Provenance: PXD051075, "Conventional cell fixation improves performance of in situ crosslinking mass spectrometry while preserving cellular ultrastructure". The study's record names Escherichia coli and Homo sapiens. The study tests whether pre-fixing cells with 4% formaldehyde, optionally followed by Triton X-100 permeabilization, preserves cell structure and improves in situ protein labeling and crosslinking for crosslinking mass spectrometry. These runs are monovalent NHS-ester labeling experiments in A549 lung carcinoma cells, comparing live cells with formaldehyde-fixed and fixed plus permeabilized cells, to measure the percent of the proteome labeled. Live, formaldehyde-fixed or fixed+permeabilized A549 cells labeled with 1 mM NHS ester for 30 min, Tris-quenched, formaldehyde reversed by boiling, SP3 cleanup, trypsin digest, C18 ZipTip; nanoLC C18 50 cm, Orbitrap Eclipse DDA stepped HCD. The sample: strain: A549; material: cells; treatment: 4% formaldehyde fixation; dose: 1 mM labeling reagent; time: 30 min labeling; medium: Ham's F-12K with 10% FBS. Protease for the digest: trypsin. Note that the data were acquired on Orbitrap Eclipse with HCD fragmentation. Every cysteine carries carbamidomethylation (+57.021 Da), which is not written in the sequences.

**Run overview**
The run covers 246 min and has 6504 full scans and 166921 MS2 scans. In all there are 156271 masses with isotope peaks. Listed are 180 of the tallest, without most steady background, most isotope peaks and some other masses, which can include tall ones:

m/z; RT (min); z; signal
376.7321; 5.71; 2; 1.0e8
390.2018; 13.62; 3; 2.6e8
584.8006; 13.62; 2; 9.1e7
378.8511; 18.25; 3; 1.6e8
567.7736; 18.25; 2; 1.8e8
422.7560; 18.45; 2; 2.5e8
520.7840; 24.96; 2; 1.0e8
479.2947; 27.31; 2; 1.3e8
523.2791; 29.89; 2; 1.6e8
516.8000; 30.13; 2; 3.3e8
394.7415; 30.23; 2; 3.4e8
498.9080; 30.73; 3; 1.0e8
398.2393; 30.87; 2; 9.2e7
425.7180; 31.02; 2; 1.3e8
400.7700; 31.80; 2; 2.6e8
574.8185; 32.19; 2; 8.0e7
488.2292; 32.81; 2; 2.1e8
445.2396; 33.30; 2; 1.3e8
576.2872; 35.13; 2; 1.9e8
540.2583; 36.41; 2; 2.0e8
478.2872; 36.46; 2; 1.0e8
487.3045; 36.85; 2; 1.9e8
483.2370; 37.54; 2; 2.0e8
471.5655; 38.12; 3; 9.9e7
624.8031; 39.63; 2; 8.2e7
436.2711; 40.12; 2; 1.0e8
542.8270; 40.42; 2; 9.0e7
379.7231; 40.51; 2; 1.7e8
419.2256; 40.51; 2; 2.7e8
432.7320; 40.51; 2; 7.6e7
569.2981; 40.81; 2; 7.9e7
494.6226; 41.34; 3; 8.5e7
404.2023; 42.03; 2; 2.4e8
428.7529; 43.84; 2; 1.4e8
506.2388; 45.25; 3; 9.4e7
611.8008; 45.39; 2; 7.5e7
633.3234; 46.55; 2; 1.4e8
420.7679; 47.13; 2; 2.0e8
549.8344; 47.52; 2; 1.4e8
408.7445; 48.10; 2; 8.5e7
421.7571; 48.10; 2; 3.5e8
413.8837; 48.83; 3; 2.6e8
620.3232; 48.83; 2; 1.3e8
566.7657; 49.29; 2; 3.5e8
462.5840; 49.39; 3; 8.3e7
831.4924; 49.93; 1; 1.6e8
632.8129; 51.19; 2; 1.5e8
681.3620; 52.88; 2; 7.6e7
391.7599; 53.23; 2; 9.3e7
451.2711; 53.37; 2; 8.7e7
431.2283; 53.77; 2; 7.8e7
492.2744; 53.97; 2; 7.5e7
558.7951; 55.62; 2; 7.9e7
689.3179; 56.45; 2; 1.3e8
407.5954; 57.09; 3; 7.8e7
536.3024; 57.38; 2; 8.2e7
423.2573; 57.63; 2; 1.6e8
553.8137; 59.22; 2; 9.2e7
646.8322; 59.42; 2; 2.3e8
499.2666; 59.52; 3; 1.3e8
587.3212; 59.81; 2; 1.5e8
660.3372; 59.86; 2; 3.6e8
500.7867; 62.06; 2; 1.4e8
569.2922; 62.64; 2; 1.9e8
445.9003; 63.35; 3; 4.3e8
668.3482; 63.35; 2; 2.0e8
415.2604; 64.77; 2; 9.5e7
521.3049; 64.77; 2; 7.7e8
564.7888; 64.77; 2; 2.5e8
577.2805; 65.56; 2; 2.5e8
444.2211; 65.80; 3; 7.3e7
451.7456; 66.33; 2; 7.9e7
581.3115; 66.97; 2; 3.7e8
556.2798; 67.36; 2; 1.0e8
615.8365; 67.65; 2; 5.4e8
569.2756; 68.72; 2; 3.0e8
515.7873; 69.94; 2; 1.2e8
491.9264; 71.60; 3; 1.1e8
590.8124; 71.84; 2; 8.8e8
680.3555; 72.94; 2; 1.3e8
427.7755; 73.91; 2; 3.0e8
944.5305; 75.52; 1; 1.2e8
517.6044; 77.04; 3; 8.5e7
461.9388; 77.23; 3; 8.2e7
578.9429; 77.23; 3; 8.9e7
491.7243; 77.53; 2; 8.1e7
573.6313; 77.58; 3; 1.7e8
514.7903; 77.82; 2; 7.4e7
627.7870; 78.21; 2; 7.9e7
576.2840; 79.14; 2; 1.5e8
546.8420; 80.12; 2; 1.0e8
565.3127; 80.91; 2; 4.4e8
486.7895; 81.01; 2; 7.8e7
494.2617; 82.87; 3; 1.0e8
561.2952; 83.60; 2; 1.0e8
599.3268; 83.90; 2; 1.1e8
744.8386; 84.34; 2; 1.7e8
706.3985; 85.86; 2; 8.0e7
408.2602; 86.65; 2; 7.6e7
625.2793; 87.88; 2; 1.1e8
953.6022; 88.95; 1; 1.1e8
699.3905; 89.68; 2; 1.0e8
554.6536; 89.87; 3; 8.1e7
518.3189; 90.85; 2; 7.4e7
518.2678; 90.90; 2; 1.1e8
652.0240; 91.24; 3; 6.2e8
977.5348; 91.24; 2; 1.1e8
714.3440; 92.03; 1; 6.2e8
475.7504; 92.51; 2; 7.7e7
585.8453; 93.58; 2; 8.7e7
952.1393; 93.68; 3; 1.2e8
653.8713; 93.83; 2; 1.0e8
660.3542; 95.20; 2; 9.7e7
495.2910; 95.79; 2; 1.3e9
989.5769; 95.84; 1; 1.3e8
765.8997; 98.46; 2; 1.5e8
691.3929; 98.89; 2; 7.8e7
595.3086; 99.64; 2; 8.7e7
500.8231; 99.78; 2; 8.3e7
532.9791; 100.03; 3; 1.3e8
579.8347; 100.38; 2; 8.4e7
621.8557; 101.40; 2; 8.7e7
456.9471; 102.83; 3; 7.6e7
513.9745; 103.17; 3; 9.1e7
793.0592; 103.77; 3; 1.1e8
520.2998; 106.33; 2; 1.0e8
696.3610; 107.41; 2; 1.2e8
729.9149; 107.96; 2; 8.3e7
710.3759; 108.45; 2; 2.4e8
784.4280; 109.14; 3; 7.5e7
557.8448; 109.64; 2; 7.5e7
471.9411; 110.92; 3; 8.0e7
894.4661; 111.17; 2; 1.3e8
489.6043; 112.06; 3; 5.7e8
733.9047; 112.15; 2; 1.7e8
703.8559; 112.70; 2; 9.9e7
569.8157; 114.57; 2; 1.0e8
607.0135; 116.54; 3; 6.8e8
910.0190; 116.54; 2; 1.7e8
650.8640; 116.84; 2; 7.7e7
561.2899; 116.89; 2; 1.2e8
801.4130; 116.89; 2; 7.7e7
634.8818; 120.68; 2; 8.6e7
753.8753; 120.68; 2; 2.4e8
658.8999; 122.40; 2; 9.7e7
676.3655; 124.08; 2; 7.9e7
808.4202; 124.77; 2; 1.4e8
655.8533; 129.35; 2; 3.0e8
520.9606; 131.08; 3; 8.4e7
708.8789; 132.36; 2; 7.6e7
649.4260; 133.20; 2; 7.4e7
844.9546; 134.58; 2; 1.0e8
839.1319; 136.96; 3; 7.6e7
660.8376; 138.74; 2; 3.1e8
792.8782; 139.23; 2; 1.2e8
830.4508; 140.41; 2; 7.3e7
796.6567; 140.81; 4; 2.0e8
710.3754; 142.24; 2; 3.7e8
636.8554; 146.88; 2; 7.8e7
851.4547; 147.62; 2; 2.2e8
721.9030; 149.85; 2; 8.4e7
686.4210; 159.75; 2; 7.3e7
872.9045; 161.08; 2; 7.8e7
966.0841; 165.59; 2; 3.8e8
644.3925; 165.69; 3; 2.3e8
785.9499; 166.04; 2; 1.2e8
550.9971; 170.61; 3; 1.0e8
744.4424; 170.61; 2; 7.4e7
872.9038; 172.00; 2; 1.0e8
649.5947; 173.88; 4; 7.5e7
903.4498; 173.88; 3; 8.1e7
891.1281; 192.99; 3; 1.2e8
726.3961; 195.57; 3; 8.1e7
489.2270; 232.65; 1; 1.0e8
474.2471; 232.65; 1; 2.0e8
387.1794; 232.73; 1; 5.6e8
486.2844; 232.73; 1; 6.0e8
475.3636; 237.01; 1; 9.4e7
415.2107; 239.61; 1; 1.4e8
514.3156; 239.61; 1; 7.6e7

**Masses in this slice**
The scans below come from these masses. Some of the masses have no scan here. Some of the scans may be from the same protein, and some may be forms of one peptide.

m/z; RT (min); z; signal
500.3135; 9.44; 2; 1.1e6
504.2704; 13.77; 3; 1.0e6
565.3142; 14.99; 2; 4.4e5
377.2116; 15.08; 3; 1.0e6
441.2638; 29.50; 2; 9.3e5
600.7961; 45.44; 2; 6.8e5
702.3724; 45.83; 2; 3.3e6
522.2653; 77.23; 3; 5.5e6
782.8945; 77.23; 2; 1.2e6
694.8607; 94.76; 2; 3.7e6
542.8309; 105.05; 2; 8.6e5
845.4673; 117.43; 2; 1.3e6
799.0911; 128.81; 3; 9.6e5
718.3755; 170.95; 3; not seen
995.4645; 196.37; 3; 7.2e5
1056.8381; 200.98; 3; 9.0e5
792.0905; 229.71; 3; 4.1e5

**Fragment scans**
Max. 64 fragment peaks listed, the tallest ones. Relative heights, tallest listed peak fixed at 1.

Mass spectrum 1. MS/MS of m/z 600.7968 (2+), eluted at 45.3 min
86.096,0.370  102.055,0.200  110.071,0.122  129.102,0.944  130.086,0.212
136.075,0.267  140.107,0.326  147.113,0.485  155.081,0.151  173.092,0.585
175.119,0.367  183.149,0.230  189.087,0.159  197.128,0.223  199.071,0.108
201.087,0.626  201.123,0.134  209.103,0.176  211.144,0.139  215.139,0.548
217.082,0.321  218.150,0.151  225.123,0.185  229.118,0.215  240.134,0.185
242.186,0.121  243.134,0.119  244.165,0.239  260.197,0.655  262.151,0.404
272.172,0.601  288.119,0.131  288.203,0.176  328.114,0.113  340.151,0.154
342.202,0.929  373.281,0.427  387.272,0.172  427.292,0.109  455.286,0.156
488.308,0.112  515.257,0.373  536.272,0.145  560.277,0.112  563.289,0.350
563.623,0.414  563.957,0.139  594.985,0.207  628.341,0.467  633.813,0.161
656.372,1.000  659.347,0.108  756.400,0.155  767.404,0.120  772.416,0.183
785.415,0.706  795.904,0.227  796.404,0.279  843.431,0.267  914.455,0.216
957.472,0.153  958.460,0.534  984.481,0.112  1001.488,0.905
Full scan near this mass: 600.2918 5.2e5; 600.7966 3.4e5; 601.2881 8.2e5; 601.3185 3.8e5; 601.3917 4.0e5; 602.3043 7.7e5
Possible sequences:
  ELDSQLNEPR (0.99)
Protein: Nuclear pore complex protein Nup98-Nup96 (NUP98, P52948)
Peak identities: immonium L/I (86.096) | a1 (102.055) | y1 (175.119) | a2 (215.139) | b2-18 (225.123) | b2 (243.134) | y2 (272.172) | b3-18 (340.151) | y4 (515.257) | y9^2 (536.272) | y5 (628.341) | y6 (756.400) | y7 (843.431) | y8 (958.460)

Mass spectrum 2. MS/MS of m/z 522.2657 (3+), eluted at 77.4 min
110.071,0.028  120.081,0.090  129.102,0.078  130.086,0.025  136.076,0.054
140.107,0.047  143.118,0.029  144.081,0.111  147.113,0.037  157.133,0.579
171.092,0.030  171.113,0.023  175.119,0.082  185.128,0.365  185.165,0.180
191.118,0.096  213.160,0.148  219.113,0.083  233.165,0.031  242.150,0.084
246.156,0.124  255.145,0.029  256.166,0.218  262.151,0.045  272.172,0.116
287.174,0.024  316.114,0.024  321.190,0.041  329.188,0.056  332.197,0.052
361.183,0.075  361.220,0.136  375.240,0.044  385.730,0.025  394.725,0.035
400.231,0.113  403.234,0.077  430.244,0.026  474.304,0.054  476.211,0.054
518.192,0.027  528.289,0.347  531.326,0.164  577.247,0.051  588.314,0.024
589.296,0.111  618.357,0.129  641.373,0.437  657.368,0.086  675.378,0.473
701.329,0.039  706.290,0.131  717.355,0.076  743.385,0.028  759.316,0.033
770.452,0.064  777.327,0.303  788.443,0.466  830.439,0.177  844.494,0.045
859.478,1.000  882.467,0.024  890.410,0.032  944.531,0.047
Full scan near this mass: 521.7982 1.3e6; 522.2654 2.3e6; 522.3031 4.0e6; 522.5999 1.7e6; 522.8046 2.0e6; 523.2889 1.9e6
Possible sequences:
  KMMADEALGSGLVSR (0.99)
Protein: Delta(3,5)-Delta(2,4)-dienoyl-CoA isomerase, mitochondrial (ECH1, Q13011)
Peak identities: y1 (175.119) | internal-ALG (242.150) | y2 (262.151) | internal-ADE (316.114) | y7-18^2 (329.188) | y3 (361.220) | y8-18^2 (385.730) | y4 (474.304) | y5 (531.326) | b5 (577.247) | y6 (618.357) | y7-18 (657.368) | y7 (675.378) | b6 (706.290) | b7-18 (759.316) | y8-18 (770.452) | b7 (777.327) | b8 (890.410)
Further peaks fit a co-eluting peptide: AIAFLQQPR (2+), giving b2 (185.128) | b3 (256.166) | y2 (272.172) | y3 (400.231) | b4 (403.234) | y4 (528.289) | y5 (641.373) | y6 (788.443) | y7 (859.478)

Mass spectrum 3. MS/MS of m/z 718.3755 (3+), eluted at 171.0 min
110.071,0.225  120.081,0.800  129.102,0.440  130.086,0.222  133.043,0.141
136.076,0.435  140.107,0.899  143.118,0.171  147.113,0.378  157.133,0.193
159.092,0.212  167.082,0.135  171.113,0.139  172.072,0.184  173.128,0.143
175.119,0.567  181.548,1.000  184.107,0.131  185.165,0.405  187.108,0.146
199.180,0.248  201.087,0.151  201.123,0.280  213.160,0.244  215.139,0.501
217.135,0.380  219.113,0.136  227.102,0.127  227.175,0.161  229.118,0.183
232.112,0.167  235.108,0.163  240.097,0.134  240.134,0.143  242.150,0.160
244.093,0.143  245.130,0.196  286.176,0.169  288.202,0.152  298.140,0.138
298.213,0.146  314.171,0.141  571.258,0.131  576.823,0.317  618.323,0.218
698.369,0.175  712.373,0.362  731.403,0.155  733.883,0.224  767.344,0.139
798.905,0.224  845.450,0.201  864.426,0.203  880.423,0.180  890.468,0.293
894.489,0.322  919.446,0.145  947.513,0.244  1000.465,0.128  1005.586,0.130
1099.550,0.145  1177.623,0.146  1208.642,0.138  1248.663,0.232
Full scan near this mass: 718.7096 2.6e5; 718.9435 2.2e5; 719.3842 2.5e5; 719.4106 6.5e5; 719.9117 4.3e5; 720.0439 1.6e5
Possible sequences:
  QMIK(prop)EAFAGDDVIRDFLK as its M+1 isotope (0.40)
Protein: U3 small nucleolar RNA-associated protein 14 homolog A (UTP14A, Q9BVJ6) (or a close relative), if the peptide is right
Peak identities: immonium F (120.081) | y1-18 (129.102) | y1-17 (130.086) | y1 (147.113) | a2 (232.112) | internal-AGD (244.093) | y12^2 (698.369) | prec-17^3 (712.373) | y13^2 (733.883) | b15-18^2 (864.426) | y15^2 (890.468) | y8 (1005.586) | y10 (1177.623) | y11 (1248.663)

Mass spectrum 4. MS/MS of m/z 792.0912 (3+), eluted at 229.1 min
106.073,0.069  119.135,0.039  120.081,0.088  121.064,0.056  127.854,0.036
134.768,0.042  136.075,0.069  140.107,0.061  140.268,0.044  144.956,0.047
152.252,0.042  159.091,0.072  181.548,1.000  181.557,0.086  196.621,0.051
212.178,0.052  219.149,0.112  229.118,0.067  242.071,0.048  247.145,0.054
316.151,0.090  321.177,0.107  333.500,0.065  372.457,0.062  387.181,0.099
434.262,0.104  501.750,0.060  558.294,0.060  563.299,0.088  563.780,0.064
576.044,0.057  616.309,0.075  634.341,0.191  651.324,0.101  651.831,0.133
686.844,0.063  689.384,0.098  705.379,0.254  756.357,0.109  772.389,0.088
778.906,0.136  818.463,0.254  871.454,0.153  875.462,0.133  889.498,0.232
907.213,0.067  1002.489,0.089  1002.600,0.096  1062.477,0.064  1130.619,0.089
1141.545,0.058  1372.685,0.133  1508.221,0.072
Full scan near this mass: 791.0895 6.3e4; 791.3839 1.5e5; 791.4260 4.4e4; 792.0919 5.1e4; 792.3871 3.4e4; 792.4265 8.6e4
Possible sequences:
  VFPDK(prop)EVMLDAALALAAEISSK (0.30)
Protein: Delta(3,5)-Delta(2,4)-dienoyl-CoA isomerase, mitochondrial (ECH1, Q13011), if the peptide is right
Peak identities: immonium F (120.081) | a2 (219.149) | internal-EV (229.118) | b2 (247.145) | y3 (321.177) | y4 (434.262) | b8^2 (501.750) | b9^2 (558.294) | y5 (563.299) | y6 (634.341) | b11^2 (651.324) | b11^2+i (651.831) | b12^2 (686.844) | y7 (705.379) | internal-PDK(prop)EVM (756.357) | b6 (772.389) | b14^2 (778.906) | y8 (818.463) | b7 (871.454) | y9 (889.498) | b8 (1002.489) | b12 (1372.685)

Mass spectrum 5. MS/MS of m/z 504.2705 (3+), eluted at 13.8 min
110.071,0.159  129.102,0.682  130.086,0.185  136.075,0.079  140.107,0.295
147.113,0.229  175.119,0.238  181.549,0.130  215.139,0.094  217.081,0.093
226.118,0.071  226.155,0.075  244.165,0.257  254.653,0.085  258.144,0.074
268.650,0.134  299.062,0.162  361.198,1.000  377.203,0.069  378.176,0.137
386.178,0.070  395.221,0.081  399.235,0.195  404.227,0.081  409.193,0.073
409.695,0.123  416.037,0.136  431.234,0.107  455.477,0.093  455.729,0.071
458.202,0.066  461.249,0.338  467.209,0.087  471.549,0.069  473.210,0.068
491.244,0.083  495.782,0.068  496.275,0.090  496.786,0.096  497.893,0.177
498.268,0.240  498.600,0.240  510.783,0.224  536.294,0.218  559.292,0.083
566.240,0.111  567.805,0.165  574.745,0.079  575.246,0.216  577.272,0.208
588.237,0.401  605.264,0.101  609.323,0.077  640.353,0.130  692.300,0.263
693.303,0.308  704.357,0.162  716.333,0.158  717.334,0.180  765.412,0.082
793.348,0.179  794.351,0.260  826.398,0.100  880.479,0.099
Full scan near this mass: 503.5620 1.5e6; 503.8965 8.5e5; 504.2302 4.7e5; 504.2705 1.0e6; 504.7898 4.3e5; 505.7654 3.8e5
Possible sequences:
  RLEHSK(prop)NVNTEK (0.90)
Protein: Eukaryotic translation initiation factor 5B (EIF5B, O60841)
Peak identities: immonium H (110.071) | y1-18 (129.102) | y1-17 (130.086) | y1 (147.113) | y2-18 (258.144) | b4^2 (268.650) | y3 (377.203) | b6-18^2 (395.221) | b3 (399.235) | b6^2 (404.227) | b7^2 (461.249) | y4 (491.244) | prec-18^3 (498.268) | prec-17^3 (498.600) | b8^2 (510.783) | b4 (536.294) | b9-17^2 (559.292) | b9^2 (567.805) | b10-18^2 (609.323) | y6 (704.357)

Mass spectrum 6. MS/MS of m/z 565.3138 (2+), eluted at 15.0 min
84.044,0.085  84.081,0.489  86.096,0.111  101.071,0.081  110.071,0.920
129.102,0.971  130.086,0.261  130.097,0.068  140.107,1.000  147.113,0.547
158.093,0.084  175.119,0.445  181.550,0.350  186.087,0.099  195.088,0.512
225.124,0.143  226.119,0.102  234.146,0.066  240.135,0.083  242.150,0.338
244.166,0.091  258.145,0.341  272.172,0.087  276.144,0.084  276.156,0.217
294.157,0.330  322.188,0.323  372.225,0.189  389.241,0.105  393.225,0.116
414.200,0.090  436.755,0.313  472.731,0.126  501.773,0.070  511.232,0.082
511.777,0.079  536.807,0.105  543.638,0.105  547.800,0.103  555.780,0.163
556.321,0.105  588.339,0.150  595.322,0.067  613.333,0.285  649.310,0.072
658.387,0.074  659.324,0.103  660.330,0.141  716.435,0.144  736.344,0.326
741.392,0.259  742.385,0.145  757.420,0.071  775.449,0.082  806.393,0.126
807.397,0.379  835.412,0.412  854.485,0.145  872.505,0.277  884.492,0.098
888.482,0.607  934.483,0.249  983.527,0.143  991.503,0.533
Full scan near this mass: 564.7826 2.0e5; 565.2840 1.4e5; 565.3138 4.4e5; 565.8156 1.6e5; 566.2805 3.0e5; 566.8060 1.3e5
Possible sequences:
  QLEKNQLEK (0.99)
Protein: Eukaryotic translation initiation factor 2A (EIF2A, Q9BY44)
Peak identities: immonium E-18 (84.044) | immonium K-17 (84.081) | immonium L/I (86.096) | a1 (101.071) | y1-18 (129.102) | y1-17 (130.086) | y1 (147.113) | b2-17 (225.124) | b2 (242.150) | y2-18 (258.145) | y2 (276.156) | y3 (389.241) | b5-18 (595.322) | b5 (613.333) | b6 (741.392) | b7 (854.485) | y7 (888.482) | b8 (983.527)

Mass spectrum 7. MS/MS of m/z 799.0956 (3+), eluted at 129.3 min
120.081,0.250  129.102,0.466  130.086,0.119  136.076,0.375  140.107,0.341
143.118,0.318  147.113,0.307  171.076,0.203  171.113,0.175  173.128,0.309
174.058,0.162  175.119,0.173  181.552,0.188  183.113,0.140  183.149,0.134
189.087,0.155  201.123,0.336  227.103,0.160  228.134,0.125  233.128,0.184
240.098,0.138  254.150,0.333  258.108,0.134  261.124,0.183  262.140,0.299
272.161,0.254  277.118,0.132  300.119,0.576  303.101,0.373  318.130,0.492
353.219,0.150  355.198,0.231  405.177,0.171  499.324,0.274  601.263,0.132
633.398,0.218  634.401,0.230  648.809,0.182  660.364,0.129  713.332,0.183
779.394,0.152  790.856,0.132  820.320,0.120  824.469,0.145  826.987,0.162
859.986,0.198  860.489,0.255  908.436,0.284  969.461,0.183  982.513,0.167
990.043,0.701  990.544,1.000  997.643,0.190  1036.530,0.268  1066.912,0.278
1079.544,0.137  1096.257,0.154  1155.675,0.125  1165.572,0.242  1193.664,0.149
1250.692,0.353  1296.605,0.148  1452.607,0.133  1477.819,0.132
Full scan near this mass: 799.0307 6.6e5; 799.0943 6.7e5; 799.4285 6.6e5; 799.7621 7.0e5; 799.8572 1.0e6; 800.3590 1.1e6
Possible sequences:
  TSEVPYAGINIGPVHK(prop)K(prop)DVMK (0.85)
Protein: Eukaryotic translation initiation factor 5B (EIF5B, O60841)
Peak identities: y1-18 (129.102) | y1-17 (130.086) | immonium Y (136.076) | y1 (147.113) | b2-18 (171.076) | b2 (189.087) | internal-GPV (254.150) | y2-17 (261.124) | b3-18 (300.119) | b3 (318.130) | y14^2 (824.469) | y15^2 (859.986) | y6 (860.489) | y17^2 (990.043) | y17^2+i (990.544) | y9 (1193.664) | y10 (1250.692) | y12 (1477.819)

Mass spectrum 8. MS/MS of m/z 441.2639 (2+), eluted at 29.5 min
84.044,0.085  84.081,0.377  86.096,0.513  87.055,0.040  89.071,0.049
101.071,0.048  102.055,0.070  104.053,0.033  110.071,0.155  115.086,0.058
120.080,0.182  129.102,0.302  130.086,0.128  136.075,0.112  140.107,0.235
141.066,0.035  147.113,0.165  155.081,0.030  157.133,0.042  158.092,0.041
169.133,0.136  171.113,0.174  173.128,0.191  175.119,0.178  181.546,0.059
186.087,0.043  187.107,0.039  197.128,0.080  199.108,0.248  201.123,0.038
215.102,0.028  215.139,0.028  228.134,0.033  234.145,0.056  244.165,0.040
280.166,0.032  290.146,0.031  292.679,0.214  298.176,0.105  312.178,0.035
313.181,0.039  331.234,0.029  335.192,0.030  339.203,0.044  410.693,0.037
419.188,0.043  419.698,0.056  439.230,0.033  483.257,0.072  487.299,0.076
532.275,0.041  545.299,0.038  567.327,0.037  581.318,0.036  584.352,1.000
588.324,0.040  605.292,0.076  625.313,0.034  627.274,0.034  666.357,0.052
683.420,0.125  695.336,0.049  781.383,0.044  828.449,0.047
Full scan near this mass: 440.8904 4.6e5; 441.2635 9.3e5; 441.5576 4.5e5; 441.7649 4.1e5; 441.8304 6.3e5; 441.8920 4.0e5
Possible sequences:
  TPVPGK(prop)AR (0.70)
  PTVPPSKR (0.15)
The evidence is split between these peptides.
Protein: Ras-related protein Rap-1b (RAP1B, P61224) (or a close relative), if the peptide is right
Peak identities for the leading candidate: y1-17 (158.092) | a2 (171.113) | y1 (175.119) | b2 (199.108) | b3-18 (280.166) | y5^2 (292.679) | b3 (298.176) | internal-PGK(prop) (339.203) | y4 (487.299) | y5-17 (567.327) | y5 (584.352) | y6 (683.420)

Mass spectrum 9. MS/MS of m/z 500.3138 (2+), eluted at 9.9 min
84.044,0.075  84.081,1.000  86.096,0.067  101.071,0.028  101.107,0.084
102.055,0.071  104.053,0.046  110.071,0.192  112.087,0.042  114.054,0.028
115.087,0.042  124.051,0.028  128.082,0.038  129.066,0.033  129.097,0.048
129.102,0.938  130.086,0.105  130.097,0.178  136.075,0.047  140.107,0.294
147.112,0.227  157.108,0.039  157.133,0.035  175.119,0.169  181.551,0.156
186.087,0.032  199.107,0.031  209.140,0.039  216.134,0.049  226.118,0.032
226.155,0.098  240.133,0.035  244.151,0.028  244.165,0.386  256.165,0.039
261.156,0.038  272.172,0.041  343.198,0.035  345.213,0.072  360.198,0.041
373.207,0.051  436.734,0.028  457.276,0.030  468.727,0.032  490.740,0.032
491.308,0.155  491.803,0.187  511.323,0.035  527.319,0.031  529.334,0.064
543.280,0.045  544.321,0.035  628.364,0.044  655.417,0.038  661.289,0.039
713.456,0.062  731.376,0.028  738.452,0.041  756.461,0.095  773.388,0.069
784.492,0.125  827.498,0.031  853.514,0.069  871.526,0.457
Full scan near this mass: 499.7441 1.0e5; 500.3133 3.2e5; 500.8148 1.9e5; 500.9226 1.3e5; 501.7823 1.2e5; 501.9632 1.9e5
Possible sequences: unknown

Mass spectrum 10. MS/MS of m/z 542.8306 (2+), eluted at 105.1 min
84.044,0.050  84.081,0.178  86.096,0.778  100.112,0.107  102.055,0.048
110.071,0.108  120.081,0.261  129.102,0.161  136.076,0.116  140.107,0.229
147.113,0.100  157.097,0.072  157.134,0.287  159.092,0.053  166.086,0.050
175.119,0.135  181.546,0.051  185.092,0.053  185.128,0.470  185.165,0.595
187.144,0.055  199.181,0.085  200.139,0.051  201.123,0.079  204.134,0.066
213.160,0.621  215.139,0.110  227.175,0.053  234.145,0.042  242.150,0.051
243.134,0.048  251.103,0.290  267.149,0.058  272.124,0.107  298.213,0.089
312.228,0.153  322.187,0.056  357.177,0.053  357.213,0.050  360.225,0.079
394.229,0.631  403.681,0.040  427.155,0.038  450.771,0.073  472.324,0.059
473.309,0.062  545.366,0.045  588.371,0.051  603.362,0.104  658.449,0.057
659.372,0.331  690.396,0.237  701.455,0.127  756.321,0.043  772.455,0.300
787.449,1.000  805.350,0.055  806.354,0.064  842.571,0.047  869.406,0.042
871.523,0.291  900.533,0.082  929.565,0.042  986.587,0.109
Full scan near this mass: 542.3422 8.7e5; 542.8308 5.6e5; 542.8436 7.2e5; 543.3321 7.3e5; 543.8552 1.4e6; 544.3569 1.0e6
Possible sequences:
  ALLPSMIK(prop)R (0.90)
Protein: Dehydrogenase/reductase SDR family member 7B (DHRS7B, Q6IAN0)
Peak identities: immonium L/I (86.096) | a2 (157.134) | y1 (175.119) | b2 (185.128) | b3 (298.213) | y6^2 (394.229) | y7^2 (450.771) | y3 (472.324) | y4 (603.362) | y5 (690.396) | y6 (787.449) | y7 (900.533)

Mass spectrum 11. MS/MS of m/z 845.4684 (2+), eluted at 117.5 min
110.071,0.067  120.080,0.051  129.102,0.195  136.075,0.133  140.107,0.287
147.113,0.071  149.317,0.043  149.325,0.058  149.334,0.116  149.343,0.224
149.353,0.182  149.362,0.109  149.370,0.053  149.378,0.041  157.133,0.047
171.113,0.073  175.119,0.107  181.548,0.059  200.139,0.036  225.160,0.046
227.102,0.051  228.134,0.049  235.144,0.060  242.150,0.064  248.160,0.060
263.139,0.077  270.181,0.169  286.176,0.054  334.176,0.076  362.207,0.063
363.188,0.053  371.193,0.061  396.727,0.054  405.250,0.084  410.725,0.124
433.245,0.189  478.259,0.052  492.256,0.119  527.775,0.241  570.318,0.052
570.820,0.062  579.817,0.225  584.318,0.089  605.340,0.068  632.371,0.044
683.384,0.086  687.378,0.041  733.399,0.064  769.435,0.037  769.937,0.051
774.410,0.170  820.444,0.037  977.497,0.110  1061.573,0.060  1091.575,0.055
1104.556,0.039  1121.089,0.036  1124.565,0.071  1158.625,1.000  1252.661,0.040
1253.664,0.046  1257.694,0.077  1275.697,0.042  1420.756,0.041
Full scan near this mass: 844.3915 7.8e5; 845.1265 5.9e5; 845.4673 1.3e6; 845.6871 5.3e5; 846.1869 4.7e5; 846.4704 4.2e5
Possible sequences:
  VAVYVPGSK(prop)GAPSFVR (0.85)
Protein: Eukaryotic translation initiation factor 2A (EIF2A, Q9BY44)
Peak identities: immonium F (120.080) | immonium Y (136.075) | b2 (171.113) | y1 (175.119) | b3 (270.181) | internal-AVY (334.176) | internal-VYV (362.207) | a4 (405.250) | b4 (433.245) | y11^2 (579.817) | y5 (605.340) | y7 (733.399) | y10 (1061.573) | y11 (1158.625) | b13-17 (1252.661) | b13-17+i (1253.664) | y12 (1257.694) | y13 (1420.756)

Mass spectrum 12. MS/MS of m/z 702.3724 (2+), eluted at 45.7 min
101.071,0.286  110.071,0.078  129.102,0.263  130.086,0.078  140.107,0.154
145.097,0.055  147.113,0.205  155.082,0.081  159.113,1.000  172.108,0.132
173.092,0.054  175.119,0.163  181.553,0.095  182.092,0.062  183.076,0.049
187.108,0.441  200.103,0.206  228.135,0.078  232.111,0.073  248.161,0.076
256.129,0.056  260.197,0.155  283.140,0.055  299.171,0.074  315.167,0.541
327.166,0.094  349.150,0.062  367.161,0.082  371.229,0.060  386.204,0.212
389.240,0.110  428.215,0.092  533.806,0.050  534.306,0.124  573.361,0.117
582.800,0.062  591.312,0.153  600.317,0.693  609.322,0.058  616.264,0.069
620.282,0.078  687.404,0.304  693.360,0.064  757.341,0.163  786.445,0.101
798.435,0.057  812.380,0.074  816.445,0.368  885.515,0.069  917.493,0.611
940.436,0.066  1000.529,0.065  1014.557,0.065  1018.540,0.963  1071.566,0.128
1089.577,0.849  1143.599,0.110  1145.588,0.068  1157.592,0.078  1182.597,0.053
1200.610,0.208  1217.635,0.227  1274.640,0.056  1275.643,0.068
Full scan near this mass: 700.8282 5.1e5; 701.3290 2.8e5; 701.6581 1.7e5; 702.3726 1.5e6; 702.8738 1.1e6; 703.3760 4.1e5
Possible sequences:
  SVQATTENK(prop)ELK (0.90)
Protein: Delta(3,5)-Delta(2,4)-dienoyl-CoA isomerase, mitochondrial (ECH1, Q13011)
Peak identities: immonium Q (101.071) | y1-18 (129.102) | y1-17 (130.086) | internal-AT-28 (145.097) | y1 (147.113) | internal-AT-18 (155.082) | a2 (159.113) | internal-QA-28 (172.108) | internal-AT (173.092) | b2 (187.108) | internal-QA (200.103) | internal-VQ (228.135) | y2 (260.197) | internal-NK(prop) (299.171) | b3 (315.167) | y3-18 (371.229) | b4 (386.204) | y3 (389.240) | internal-ENK(prop) (428.215) | y4 (573.361) | y10-18^2 (600.317) | y10^2 (609.322) | y5 (687.404) | prec-18^2 (693.360) | y6-18 (798.435) | y6 (816.445) | y7 (917.493) | y8-18 (1000.529) | y8 (1018.540) | y9-18 (1071.566) | y9 (1089.577) | y10-17 (1200.610) | y10 (1217.635)

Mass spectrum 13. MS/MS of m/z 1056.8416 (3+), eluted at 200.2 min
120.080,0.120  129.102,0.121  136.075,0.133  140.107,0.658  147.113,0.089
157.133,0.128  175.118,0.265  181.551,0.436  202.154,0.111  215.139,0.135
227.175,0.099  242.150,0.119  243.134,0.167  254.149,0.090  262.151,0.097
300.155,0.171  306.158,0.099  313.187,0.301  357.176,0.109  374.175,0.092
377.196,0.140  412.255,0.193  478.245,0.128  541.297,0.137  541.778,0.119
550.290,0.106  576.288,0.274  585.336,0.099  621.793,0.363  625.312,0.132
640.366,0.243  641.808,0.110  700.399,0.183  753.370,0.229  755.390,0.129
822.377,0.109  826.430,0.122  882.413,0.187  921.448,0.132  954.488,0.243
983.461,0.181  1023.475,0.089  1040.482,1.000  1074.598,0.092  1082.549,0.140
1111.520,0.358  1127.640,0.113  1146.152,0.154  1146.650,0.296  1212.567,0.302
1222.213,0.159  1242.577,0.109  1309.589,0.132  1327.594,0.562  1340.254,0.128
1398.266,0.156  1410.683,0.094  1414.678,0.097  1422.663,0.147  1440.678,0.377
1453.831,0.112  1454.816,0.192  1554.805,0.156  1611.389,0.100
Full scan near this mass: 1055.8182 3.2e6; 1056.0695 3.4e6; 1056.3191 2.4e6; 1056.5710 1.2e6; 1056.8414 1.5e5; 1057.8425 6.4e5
Possible sequences:
  K(prop)QVEVDAQQCMLEILDTAGTEQFTAMR (0.80)
  (prop)-KQVEVDAQQCMLEILDTAGTEQFTAMR (0.10)
Localization is not certain.
Protein: Ras-related protein Rap-1b (RAP1B, P61224)
Peak identities for the leading candidate: immonium F (120.080) | a1 (157.133) | y1 (175.118) | internal-LE-28 (215.139) | internal-IL (227.175) | internal-LE (243.134) | y2 (306.158) | b2 (313.187) | internal-QVE (357.176) | internal-MLE (374.175) | y3 (377.196) | b3 (412.255) | y4 (478.245) | b4 (541.297) | b9^2 (541.778) | b10^2 (621.793) | y5 (625.312) | b5 (640.366) | y6 (753.370) | b6 (755.390) | b7 (826.430) | y7 (882.413) | b8 (954.488) | y8 (983.461) | y9 (1040.482) | b9 (1082.549) | y10 (1111.520) | y11 (1212.567) | b10 (1242.577) | y12-18 (1309.589) | y12 (1327.594) | y13-18 (1422.663) | y13 (1440.678)

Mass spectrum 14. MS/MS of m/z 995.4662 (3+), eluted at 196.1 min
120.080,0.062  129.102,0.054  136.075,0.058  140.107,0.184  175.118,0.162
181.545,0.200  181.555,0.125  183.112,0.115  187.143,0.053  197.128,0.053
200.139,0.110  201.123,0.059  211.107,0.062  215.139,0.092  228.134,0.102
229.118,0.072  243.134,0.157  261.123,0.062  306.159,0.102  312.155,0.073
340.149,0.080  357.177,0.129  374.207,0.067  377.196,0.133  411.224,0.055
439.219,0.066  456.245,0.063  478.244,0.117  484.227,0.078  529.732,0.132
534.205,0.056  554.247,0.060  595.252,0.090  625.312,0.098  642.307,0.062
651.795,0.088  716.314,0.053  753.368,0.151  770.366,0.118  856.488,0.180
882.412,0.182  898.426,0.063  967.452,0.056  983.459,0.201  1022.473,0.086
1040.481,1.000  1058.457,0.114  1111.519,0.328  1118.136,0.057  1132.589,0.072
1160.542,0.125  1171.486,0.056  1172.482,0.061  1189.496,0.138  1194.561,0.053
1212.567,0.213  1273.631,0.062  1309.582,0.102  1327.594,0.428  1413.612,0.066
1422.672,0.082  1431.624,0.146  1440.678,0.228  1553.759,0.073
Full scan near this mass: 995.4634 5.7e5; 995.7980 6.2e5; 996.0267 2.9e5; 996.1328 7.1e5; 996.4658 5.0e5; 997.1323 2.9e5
Possible sequences:
  QVEVDAQQCMLEILDTAGTEQFTAMR (0.99)
Protein: Ras-related protein Rap-1b (RAP1B, P61224) (or a close relative)
Peak identities: immonium F (120.080) | y1 (175.118) | a2 (200.139) | internal-VE-28 (201.123) | b2-17 (211.107) | internal-LE-28 (215.139) | b2 (228.134) | internal-VE (229.118) | internal-LE (243.134) | y2 (306.159) | b3-17 (340.149) | b3 (357.177) | y3 (377.196) | b4-17 (439.219) | b4 (456.245) | y4 (478.244) | internal-CMLE (534.205) | b5-17 (554.247) | y5 (625.312) | b6 (642.307) | y6 (753.368) | b7 (770.366) | y7 (882.412) | b8 (898.426) | y8 (983.459) | y9-18 (1022.473) | y9 (1040.481) | b9 (1058.457) | y10 (1111.519) | b10-18 (1171.486) | b10-18+i (1172.482) | b10 (1189.496) | y11-18 (1194.561) | y11 (1212.567) | y12-18 (1309.582) | y12 (1327.594) | b12-18 (1413.612) | y13-18 (1422.672) | b12 (1431.624) | y13 (1440.678) | y14 (1553.759)

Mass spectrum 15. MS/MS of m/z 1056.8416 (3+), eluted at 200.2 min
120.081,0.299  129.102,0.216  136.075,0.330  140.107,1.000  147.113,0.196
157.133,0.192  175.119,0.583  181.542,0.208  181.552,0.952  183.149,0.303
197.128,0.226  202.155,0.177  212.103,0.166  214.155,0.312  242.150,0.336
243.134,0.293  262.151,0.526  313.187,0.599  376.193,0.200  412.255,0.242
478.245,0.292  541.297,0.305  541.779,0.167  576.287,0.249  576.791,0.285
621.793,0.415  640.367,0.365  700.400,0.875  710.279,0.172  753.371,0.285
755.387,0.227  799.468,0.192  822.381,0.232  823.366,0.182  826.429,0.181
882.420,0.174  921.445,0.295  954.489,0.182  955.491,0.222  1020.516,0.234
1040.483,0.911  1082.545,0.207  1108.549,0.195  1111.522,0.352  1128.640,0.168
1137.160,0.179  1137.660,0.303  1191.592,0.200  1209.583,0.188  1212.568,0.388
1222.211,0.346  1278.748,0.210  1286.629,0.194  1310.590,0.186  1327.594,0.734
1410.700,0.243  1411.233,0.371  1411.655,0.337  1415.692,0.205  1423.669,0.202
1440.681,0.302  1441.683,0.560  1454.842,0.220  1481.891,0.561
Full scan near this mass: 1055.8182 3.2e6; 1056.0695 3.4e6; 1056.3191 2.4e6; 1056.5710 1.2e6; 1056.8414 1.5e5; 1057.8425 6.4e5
Against scan 14, the neutral mass is about 184.13 Da heavier. Shared peaks include that scan's y4, y6, y7, y9, y10, y11, y12 and y13. Moved by the same mass: scan 14's b2 to 412.255 (b3 here), b3 to 541.297 (b4 here), b4 to 640.367 (b5 here), b6 to 826.429 (b7 here), b7 to 954.489 (b8 here).
Possible sequences:
  K(prop)QVEVDAQQCMLEILDTAGTEQFTAMR (0.75)
  (prop)-KQVEVDAQQCMLEILDTAGTEQFTAMR (0.15)
Localization is not certain.
Protein: Ras-related protein Rap-1b (RAP1B, P61224)
Peak identities for the leading candidate: immonium F (120.081) | a1 (157.133) | y1 (175.119) | internal-LE (243.134) | b2 (313.187) | b3 (412.255) | y4 (478.245) | b4 (541.297) | b9^2 (541.779) | b10^2 (621.793) | b5 (640.367) | y6 (753.371) | b6 (755.387) | b7 (826.429) | y7 (882.420) | b8 (954.489) | y9 (1040.483) | b9 (1082.545) | y10 (1111.522) | y11 (1212.568) | y12 (1327.594) | y13 (1440.681)

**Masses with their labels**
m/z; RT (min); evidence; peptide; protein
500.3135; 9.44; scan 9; unlabelled; -
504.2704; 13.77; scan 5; RLEHSK(prop)NVNTEK; EIF5B
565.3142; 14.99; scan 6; QLEKNQLEK; EIF2A
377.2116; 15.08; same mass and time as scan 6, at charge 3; QLEKNQLEK; EIF2A
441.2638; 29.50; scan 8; TPVPGK(prop)AR (uncertain); RAP1B (or a close relative), if the peptide is right
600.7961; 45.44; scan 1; ELDSQLNEPR; NUP98
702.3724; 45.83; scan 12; SVQATTENK(prop)ELK; ECH1
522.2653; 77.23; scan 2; KMMADEALGSGLVSR; ECH1
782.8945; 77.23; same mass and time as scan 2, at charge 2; KMMADEALGSGLVSR; ECH1
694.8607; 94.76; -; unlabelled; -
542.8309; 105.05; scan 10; ALLPSMIK(prop)R; DHRS7B
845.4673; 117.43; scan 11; VAVYVPGSK(prop)GAPSFVR; EIF2A
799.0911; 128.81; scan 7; TSEVPYAGINIGPVHK(prop)K(prop)DVMK; EIF5B
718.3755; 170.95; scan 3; QMIK(prop)EAFAGDDVIRDFLK as its M+1 isotope (only a guess); UTP14A (or a close relative), if the peptide is right
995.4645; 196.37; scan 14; QVEVDAQQCMLEILDTAGTEQFTAMR; RAP1B (or a close relative)
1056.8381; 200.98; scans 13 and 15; K(prop)QVEVDAQQCMLEILDTAGTEQFTAMR (site uncertain); RAP1B
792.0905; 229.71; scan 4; VFPDK(prop)EVMLDAALALAAEISSK (only a guess); ECH1, if the peptide is right

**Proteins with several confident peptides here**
- Scans 2 and 12: 2 peptides of Delta(3,5)-Delta(2,4)-dienoyl-CoA isomerase, mitochondrial (ECH1, Q13011). These scans cover residues 231-245 and 310-321 of its 328 residues. Scan 4 may belong here too.
- Scans 5 and 7: 2 peptides of Eukaryotic translation initiation factor 5B (EIF5B, O60841). These scans cover residues 617-628 and 1000-1020 of its 1220 residues.
- Scans 6 and 11: 2 peptides of Eukaryotic translation initiation factor 2A (EIF2A, Q9BY44). These scans cover residues 184-199 and 559-567 of its 585 residues.
- Scans 13, 14 and 15: 2 peptides of Ras-related protein Rap-1b (RAP1B, P61224). These scans cover residues 42-68 of its 184 residues. 1 of the peptides could also come from a close relative. Scan 8 may belong here too.